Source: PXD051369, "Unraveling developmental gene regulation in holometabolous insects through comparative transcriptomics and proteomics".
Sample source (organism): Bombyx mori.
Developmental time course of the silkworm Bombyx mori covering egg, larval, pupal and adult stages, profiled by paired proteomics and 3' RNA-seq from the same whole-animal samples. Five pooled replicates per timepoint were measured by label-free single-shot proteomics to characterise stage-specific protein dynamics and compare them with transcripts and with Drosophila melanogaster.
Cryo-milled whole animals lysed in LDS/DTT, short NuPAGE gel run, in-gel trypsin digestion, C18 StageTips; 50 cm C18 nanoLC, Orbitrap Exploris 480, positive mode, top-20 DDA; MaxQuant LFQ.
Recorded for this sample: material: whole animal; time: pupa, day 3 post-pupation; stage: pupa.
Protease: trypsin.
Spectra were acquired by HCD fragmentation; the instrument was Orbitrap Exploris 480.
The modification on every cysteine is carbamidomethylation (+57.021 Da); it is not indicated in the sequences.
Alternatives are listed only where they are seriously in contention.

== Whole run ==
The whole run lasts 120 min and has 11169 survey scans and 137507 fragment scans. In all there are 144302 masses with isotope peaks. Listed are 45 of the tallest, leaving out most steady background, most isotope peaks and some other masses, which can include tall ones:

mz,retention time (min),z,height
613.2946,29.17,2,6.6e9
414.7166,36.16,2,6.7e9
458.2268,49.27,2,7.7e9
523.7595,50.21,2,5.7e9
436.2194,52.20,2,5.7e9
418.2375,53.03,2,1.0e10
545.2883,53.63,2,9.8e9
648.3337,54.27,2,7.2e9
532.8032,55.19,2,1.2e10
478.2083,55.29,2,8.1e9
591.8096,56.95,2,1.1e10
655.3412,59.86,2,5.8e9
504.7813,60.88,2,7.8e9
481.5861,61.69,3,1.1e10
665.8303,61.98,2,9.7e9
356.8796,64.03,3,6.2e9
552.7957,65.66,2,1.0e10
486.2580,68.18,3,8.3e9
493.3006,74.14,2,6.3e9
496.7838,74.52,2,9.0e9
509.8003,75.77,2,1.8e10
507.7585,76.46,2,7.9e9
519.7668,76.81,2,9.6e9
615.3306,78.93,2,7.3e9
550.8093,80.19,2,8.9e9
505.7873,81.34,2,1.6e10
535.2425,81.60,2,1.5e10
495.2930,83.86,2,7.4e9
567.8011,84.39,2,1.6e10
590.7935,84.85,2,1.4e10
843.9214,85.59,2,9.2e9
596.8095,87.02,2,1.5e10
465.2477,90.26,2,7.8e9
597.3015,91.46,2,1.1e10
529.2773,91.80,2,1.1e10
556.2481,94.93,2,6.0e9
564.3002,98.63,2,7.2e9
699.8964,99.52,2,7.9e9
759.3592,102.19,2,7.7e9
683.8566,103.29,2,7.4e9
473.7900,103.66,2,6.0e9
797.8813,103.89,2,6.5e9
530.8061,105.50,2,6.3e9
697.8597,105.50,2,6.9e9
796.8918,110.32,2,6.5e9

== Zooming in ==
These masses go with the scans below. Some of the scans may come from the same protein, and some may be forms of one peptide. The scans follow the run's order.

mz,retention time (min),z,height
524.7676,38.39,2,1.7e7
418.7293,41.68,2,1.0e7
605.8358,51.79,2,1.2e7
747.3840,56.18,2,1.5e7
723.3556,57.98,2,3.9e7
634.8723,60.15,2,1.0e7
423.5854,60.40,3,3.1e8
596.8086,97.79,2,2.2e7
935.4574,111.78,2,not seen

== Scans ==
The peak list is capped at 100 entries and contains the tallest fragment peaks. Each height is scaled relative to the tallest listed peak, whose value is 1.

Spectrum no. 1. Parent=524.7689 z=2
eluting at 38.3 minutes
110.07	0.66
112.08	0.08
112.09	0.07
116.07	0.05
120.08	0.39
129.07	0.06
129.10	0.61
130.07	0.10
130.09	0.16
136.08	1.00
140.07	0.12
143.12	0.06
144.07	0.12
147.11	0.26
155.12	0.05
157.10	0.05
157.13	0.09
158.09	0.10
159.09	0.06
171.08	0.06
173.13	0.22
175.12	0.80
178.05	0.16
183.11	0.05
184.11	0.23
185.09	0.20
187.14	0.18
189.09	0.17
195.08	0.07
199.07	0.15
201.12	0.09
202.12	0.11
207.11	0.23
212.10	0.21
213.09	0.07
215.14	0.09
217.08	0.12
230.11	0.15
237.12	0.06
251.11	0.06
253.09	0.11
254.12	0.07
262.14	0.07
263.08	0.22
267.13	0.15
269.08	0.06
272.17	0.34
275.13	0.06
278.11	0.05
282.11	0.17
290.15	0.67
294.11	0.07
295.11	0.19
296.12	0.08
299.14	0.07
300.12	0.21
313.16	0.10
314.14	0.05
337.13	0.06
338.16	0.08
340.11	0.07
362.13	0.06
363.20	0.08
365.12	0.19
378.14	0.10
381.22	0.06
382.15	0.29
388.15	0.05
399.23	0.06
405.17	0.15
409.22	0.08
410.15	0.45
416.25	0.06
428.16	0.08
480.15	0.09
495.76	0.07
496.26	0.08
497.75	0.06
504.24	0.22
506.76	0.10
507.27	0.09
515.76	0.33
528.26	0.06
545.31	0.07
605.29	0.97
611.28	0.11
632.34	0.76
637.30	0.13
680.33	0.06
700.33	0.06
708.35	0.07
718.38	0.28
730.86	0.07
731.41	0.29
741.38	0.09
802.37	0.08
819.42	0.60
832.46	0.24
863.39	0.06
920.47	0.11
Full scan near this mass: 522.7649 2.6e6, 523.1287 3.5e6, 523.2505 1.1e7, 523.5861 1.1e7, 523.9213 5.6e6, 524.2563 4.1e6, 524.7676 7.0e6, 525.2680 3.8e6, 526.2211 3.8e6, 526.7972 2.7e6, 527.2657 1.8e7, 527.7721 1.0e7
What it could be:
- QTTITVDDR - 99%
Source protein: mitogen-activated protein kinase kinase (A0A8R2MA07)
What each peak is: 175.12 -> y1; 290.15 -> y2; 405.17 -> y3; 504.24 -> y4; 605.29 -> y5; 718.38 -> y6; 819.42 -> y7; 920.47 -> y8; 230.11 -> b2; 158.09 -> y1-NH3; 388.15 -> y3-NH3; 212.10 -> b2-H2O; 213.09 -> b2-NH3; 313.16 -> b3-H2O; 314.14 -> b3-NH3; 528.26 -> b5-NH3; 741.38 -> b7-H2O; 202.12 -> a2; 515.76 -> p-H2O^2+; 112.09 -> imm(R-NH3)

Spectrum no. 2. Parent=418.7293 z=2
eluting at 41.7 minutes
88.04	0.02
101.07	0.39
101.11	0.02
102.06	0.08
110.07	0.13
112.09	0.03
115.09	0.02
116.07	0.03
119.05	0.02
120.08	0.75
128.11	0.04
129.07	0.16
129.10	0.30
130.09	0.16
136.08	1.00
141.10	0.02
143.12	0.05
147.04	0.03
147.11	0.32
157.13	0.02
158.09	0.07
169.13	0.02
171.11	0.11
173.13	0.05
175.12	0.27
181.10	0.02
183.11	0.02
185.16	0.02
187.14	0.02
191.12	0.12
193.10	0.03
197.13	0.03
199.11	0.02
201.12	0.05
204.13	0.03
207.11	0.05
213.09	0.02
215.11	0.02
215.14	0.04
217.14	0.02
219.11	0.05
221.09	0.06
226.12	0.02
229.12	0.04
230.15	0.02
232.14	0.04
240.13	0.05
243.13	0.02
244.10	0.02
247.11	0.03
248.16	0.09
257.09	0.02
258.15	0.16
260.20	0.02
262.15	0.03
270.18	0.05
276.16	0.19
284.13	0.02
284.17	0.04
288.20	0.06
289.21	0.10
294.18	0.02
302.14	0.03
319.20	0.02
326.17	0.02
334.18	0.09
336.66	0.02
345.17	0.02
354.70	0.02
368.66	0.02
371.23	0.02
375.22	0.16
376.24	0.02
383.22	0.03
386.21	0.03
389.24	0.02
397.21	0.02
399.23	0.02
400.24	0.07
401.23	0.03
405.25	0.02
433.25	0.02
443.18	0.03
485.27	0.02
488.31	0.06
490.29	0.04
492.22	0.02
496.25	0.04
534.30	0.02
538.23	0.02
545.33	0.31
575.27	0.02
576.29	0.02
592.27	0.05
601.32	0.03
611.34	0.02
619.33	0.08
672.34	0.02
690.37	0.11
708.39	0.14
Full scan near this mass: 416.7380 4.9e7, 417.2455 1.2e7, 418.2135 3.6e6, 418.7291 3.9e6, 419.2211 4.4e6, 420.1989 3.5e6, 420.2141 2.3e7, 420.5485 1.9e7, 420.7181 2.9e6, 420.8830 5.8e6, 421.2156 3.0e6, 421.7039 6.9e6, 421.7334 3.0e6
What it could be:
- GAYGIVEK - 99%
Source protein: mitogen-activated protein kinase kinase (A0A8R2MA07)
What each peak is: 147.11 -> y1; 276.16 -> y2; 375.22 -> y3; 488.31 -> y4; 545.33 -> y5; 708.39 -> y6; 354.70 -> y6^2+; 129.07 -> b2; 129.10 -> y1-H2O; 130.09 -> y1-NH3; 258.15 -> y2-H2O; 672.34 -> b7-H2O; 101.07 -> a2; 143.12 -> GI-CO internal; 171.11 -> GI internal; 193.10 -> YG-CO internal; 201.12 -> VE-CO internal; 221.09 -> YG internal; 229.12 -> VE internal; 270.18 -> GIV internal; 334.18 -> YGI internal; 399.23 -> GIVE internal; 433.25 -> YGIV internal; 101.11 -> imm(K); 102.06 -> imm(E); 136.08 -> imm(Y)

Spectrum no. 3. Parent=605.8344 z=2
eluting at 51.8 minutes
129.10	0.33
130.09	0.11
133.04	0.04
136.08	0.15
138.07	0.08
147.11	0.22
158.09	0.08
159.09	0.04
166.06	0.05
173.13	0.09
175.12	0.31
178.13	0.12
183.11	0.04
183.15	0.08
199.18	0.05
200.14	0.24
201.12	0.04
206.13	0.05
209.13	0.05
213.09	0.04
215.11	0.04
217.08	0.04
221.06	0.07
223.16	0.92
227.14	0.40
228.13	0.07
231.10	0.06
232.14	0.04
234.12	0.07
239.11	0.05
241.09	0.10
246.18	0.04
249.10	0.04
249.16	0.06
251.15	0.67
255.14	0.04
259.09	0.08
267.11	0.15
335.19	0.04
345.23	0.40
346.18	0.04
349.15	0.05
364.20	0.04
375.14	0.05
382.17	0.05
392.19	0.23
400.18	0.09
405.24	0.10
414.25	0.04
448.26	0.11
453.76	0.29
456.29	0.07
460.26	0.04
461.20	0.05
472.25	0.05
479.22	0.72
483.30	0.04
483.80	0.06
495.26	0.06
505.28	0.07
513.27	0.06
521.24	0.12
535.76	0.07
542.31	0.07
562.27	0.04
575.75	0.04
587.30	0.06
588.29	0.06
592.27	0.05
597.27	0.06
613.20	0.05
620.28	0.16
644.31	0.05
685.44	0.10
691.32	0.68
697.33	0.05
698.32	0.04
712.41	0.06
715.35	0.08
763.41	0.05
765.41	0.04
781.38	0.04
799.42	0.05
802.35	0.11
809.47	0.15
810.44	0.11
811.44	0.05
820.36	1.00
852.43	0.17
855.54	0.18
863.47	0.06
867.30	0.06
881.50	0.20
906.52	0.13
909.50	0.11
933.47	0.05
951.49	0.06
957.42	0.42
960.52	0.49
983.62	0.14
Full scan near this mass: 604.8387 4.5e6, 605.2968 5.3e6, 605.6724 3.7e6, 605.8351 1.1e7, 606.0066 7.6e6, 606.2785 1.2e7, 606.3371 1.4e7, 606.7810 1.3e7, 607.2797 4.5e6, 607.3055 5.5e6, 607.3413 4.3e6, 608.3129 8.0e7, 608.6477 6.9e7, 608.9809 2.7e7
What it could be:
- HLPSNTIMAVK - 99%
Source protein: mitogen-activated protein kinase kinase (A0A8R2MA07)
What each peak is: 147.11 -> y1; 246.18 -> y2; 448.26 -> y4; 863.47 -> y8; 960.52 -> y9; 251.15 -> b2; 763.41 -> b7; 129.10 -> y1-H2O; 130.09 -> y1-NH3; 472.25 -> y9-NH3^2+; 223.16 -> a2; 400.18 -> PSNT internal; 513.27 -> PSNTI internal; 644.31 -> PSNTIM internal

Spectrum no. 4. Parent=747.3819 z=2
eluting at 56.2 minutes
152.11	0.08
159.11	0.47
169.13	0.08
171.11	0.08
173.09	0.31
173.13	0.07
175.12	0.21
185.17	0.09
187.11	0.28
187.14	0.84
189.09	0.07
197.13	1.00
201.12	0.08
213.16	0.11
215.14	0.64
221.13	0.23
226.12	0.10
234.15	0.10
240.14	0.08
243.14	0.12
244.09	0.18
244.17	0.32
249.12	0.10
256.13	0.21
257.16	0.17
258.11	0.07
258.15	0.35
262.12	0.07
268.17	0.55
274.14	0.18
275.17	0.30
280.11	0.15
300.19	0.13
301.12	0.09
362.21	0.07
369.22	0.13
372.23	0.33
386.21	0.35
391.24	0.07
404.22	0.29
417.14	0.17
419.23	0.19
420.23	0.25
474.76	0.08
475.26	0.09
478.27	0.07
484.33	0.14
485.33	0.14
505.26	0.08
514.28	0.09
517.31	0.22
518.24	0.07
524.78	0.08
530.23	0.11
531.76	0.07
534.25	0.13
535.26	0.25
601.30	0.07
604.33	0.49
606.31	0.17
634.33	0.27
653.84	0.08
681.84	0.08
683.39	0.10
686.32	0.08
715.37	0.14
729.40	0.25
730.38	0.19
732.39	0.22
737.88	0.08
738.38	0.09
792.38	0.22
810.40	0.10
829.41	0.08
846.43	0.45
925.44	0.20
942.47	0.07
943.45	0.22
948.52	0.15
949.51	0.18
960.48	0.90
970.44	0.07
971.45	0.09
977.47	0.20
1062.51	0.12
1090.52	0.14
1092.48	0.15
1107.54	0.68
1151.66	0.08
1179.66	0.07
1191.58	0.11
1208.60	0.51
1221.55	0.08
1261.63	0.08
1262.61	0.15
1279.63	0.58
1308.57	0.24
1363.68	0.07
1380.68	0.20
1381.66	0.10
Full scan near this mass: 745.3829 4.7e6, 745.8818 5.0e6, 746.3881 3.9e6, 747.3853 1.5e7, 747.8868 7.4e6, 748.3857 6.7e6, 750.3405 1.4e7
What it could be:
- ITATFNNQSLEQK - 99%
Source protein: mitogen-activated protein kinase kinase (A0A8R2MA07)
What each peak is: 275.17 -> y2; 404.22 -> y3; 604.33 -> y5; 732.39 -> y6; 846.43 -> y7; 960.48 -> y8; 1107.54 -> y9; 1208.60 -> y10; 1279.63 -> y11; 1380.68 -> y12; 215.14 -> b2; 977.47 -> b9; 257.16 -> y2-H2O; 258.15 -> y2-NH3; 386.21 -> y3-H2O; 715.37 -> y6-NH3; 829.41 -> y7-NH3; 942.47 -> y8-H2O; 943.45 -> y8-NH3; 1090.52 -> y9-NH3; 1191.58 -> y10-NH3; 1261.63 -> y11-H2O; 1262.61 -> y11-NH3; 681.84 -> y12-H2O^2+; 197.13 -> b2-H2O; 268.17 -> b3-H2O; 187.14 -> a2; 738.38 -> p-H2O^2+; 173.09 -> TA internal; 173.13 -> SL-CO internal; 201.12 -> SL internal; 221.13 -> TF-CO internal; 243.14 -> LE internal; 249.12 -> TF internal; 256.13 -> TAT-H2O internal; 258.11 -> EQ internal; 262.12 -> FN internal; 274.14 -> TAT internal

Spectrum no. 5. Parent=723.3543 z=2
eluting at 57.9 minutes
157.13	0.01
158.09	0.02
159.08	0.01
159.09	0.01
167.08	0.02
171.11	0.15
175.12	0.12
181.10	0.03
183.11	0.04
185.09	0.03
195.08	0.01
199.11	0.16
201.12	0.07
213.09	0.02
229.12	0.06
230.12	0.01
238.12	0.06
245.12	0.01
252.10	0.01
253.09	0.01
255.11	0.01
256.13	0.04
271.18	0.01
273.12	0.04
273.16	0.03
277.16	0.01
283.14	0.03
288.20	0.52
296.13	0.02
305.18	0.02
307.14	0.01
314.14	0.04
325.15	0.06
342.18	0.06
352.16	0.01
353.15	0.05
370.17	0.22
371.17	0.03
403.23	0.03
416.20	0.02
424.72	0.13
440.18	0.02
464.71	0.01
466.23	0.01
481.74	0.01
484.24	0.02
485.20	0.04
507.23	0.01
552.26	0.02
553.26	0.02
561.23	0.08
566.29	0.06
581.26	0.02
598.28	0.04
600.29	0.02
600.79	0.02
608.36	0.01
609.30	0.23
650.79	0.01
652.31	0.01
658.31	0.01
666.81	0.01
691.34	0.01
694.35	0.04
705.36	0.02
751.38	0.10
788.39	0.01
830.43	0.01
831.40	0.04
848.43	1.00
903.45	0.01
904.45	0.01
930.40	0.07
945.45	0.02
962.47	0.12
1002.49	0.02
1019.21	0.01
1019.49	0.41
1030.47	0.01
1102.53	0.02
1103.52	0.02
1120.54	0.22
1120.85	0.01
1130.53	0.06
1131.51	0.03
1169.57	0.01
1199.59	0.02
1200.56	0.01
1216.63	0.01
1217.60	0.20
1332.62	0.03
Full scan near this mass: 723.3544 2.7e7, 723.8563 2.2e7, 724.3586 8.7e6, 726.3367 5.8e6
What it could be:
- IDPTGNPGQYDIR - 99%
Source protein: mitogen-activated protein kinase kinase (A0A8R2MA07)
What each peak is: 175.12 -> y1; 288.20 -> y2; 403.23 -> y3; 566.29 -> y4; 694.35 -> y5; 751.38 -> y6; 848.43 -> y7; 424.72 -> y7^2+; 962.47 -> y8; 481.74 -> y8^2+; 1019.49 -> y9; 1120.54 -> y10; 1217.60 -> y11; 609.30 -> y11^2+; 1332.62 -> y12; 666.81 -> y12^2+; 229.12 -> b2; 484.24 -> b5; 598.28 -> b6; 158.09 -> y1-NH3; 271.18 -> y2-NH3; 831.40 -> y7-NH3; 416.20 -> y7-NH3^2+; 945.45 -> y8-NH3; 1102.53 -> y10-H2O; 1103.52 -> y10-NH3; 552.26 -> y10-NH3^2+; 1199.59 -> y11-H2O; 1200.56 -> y11-NH3; 600.29 -> y11-H2O^2+; 600.79 -> y11-NH3^2+; 658.31 -> y12-NH3^2+; 466.23 -> b5-H2O; 581.26 -> b6-NH3; 201.12 -> a2; 159.08 -> TG internal; 171.11 -> PT-CO internal; 181.10 -> PT-H2O internal; 185.09 -> DP-CO internal; 199.11 -> PT internal; 213.09 -> DP internal; 238.12 -> PTG-H2O internal; 255.11 -> TGN-H2O internal; 256.13 -> PTG internal; 273.12 -> TGN internal; 283.14 -> PGQ internal; 296.13 -> DPT-H2O internal; 314.14 -> DPT internal; 370.17 -> PTGN internal; 561.23 -> PGQYD internal

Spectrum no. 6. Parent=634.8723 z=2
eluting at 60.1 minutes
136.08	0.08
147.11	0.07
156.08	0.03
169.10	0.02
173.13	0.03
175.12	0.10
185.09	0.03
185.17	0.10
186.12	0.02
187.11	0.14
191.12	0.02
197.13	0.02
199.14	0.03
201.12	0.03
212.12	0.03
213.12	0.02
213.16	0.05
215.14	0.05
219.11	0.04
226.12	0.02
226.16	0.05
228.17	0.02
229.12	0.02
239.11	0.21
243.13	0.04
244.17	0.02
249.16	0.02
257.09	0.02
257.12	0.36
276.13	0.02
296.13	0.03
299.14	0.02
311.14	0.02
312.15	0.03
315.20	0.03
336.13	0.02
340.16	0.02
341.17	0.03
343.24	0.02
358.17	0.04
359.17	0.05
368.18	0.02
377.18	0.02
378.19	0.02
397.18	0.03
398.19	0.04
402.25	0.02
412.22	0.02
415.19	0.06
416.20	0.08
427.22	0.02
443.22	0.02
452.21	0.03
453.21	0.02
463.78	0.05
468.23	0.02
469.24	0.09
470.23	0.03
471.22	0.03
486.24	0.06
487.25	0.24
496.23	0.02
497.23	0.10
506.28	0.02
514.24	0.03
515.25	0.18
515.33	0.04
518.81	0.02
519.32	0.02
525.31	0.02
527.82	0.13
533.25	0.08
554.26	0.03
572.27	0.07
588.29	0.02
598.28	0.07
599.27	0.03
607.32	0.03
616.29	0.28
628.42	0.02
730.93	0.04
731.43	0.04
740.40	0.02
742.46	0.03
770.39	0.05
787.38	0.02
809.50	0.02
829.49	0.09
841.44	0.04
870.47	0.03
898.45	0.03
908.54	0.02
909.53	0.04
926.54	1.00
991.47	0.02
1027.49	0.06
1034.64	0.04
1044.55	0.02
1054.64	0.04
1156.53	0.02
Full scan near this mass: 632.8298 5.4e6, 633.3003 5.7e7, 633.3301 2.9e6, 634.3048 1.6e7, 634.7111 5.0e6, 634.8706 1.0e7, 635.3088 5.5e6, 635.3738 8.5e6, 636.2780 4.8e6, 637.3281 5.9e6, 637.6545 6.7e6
What it could be:
- DVKPSNILINR - 99%
Source protein: mitogen-activated protein kinase kinase (A0A8R2MA07)
What each peak is: 175.12 -> y1; 402.25 -> y3; 515.33 -> y4; 628.42 -> y5; 742.46 -> y6; 829.49 -> y7; 926.54 -> y8; 463.78 -> y8^2+; 1054.64 -> y9; 527.82 -> y9^2+; 908.54 -> y8-H2O; 909.53 -> y8-NH3; 518.81 -> y9-H2O^2+; 187.11 -> a2; 315.20 -> a3; 299.14 -> PSN internal; 412.22 -> PSNI internal; 525.31 -> PSNIL internal

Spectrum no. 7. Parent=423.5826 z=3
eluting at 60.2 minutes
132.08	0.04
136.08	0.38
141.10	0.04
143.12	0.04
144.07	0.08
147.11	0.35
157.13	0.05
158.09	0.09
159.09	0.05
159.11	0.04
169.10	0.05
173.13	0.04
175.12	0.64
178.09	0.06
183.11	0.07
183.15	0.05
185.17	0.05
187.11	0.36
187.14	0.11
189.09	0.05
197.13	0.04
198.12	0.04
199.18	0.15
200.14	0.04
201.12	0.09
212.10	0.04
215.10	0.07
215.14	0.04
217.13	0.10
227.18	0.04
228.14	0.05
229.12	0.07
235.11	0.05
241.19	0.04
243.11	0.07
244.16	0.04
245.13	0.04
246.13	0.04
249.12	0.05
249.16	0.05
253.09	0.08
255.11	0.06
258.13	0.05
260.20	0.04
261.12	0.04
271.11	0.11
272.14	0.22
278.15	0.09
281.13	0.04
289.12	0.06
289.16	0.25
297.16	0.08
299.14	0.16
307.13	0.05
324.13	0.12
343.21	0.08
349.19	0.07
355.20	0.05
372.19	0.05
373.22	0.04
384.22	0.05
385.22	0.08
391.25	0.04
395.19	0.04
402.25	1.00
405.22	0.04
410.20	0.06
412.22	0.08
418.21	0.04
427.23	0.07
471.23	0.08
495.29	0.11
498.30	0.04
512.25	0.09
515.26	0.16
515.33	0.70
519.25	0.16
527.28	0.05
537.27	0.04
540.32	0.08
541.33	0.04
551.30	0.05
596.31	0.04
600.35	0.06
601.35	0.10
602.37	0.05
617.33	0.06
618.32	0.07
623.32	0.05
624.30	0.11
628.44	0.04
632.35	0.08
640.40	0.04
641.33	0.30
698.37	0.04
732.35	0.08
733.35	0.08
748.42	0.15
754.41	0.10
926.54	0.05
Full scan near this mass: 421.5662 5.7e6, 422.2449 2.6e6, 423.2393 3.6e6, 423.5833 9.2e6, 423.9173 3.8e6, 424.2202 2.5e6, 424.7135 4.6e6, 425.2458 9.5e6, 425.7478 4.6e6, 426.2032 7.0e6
The same neutral mass as scan 6, at another charge and at about the same time. Shared peaks include that scan's y1, y3, y4 and y8.
What it could be:
- DVKPSNILINR - 99%
Source protein: mitogen-activated protein kinase kinase (A0A8R2MA07)
What each peak is: 175.12 -> y1; 289.16 -> y2; 402.25 -> y3; 515.33 -> y4; 926.54 -> y8; 215.10 -> b2; 527.28 -> b5; 641.33 -> b6; 754.41 -> b7; 158.09 -> y1-NH3; 272.14 -> y2-NH3; 385.22 -> y3-NH3; 498.30 -> y4-NH3; 623.32 -> b6-H2O; 624.30 -> b6-NH3; 187.11 -> a2; 199.18 -> IL-CO internal; 200.14 -> NI-CO internal; 227.18 -> IL internal; 228.14 -> NI internal; 281.13 -> PSN-H2O internal; 299.14 -> PSN internal; 412.22 -> PSNI internal; 427.23 -> KPSN internal

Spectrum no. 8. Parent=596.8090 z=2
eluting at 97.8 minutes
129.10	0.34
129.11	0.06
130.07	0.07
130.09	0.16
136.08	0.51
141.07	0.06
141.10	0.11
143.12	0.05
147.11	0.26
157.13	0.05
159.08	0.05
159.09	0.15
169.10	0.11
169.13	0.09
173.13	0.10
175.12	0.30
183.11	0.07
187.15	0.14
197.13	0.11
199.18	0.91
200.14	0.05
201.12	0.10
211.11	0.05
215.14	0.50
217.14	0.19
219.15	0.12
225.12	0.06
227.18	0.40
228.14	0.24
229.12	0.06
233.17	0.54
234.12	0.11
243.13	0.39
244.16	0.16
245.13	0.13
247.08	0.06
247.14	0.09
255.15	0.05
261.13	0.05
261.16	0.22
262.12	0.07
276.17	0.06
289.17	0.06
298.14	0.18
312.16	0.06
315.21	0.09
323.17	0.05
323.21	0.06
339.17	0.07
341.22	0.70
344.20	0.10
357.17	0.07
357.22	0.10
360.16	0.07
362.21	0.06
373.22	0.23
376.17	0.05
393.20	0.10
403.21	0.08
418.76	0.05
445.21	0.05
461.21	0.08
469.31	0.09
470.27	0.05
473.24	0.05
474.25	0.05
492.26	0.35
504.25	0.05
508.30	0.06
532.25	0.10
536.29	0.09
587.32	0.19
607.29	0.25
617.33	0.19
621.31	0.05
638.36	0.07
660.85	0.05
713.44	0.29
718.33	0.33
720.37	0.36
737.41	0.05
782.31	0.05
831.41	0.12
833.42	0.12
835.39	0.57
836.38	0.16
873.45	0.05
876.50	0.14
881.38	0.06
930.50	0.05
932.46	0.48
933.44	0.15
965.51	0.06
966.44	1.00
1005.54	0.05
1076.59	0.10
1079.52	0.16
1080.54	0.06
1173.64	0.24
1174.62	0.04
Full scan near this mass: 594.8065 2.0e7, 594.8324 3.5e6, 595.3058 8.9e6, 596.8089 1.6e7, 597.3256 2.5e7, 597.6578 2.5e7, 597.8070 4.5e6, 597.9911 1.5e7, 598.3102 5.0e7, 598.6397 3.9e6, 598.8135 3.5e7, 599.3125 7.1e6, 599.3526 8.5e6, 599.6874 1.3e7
What it could be:
- LLMDLDVSMR - 99%
Source protein: mitogen-activated protein kinase kinase (A0A8R2MA07)
What each peak is: 175.12 -> y1; 393.20 -> y3; 492.26 -> y4; 607.29 -> y5; 720.37 -> y6; 835.39 -> y7; 966.44 -> y8; 1079.52 -> y9; 227.18 -> b2; 473.24 -> b4; 376.17 -> y3-NH3; 474.25 -> y4-H2O; 199.18 -> a2; 360.16 -> LMD internal; 129.11 -> imm(R)
Probably mixed in: IEINFPAEYPFKPPK, charge 3, m/z 597.32; its peaks: 147.11 -> y1; 243.13 -> b2; 244.16 -> y2; 341.22 -> y3; 469.31 -> y4; 617.33 -> b5; 713.44 -> y6; 876.50 -> y7; 1005.54 -> y8; 1173.64 -> y10

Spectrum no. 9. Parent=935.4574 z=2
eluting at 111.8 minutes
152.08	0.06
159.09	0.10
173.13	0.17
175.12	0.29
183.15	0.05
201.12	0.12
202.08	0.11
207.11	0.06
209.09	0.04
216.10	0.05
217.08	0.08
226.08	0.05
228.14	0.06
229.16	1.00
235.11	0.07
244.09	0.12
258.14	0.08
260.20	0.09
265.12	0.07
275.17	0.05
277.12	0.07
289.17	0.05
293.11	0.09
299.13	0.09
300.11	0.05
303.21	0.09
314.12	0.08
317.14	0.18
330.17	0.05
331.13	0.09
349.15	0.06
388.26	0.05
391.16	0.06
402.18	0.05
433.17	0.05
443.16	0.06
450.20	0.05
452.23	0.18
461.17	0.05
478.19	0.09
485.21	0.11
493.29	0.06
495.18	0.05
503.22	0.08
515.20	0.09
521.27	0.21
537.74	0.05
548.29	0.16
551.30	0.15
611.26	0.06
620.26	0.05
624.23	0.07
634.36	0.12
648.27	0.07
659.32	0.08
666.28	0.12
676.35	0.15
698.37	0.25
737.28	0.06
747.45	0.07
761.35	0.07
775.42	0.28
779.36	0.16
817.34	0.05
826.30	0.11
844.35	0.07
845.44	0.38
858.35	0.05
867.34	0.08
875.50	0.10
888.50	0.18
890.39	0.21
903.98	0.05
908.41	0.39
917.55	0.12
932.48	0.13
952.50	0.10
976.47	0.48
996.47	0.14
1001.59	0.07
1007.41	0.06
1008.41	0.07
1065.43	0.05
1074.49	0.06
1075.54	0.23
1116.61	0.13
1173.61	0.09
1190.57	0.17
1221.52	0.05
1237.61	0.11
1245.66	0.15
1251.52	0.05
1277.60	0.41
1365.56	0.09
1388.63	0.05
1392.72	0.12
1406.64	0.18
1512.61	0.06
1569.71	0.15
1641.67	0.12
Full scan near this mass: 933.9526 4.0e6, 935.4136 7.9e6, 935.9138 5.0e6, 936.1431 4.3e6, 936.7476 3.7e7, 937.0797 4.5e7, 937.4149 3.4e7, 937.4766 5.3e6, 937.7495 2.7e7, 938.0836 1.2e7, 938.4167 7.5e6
What it could be:
- FSNEFEDLIVQCLQK - 99%
Source protein: mitogen-activated protein kinase kinase (A0A8R2MA07)
What each peak is: 275.17 -> y2; 388.26 -> y3; 548.29 -> y4; 676.35 -> y5; 775.42 -> y6; 888.50 -> y7; 1001.59 -> y8; 1116.61 -> y9; 1245.66 -> y10; 1392.72 -> y11; 235.11 -> b2; 349.15 -> b3; 478.19 -> b4; 258.14 -> y2-NH3; 659.32 -> y5-NH3; 461.17 -> b4-NH3; 737.28 -> b6-NH3; 207.11 -> a2; 450.20 -> a4

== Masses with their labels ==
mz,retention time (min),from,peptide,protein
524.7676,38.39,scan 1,QTTITVDDR,mitogen-activated protein kinase kinase (A0A8R2MA07)
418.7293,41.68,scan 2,GAYGIVEK,mitogen-activated protein kinase kinase (A0A8R2MA07)
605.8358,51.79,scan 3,HLPSNTIMAVK,mitogen-activated protein kinase kinase (A0A8R2MA07)
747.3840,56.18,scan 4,ITATFNNQSLEQK,mitogen-activated protein kinase kinase (A0A8R2MA07)
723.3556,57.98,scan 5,IDPTGNPGQYDIR,mitogen-activated protein kinase kinase (A0A8R2MA07)
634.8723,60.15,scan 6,DVKPSNILINR,mitogen-activated protein kinase kinase (A0A8R2MA07)
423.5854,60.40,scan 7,DVKPSNILINR,mitogen-activated protein kinase kinase (A0A8R2MA07)
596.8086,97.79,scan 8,LLMDLDVSMR,mitogen-activated protein kinase kinase (A0A8R2MA07)
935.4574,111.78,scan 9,FSNEFEDLIVQCLQK,mitogen-activated protein kinase kinase (A0A8R2MA07)

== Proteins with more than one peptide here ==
- Scans 1, 2, 3, 4, 5, 6, 7, 8 and 9: 8 peptides of mitogen-activated protein kinase kinase (A0A8R2MA07). These scans cover residues 30-38, 56-63, 66-76, 78-90, 92-101, 175-185, 221-233 and 279-293 of its 334 residues.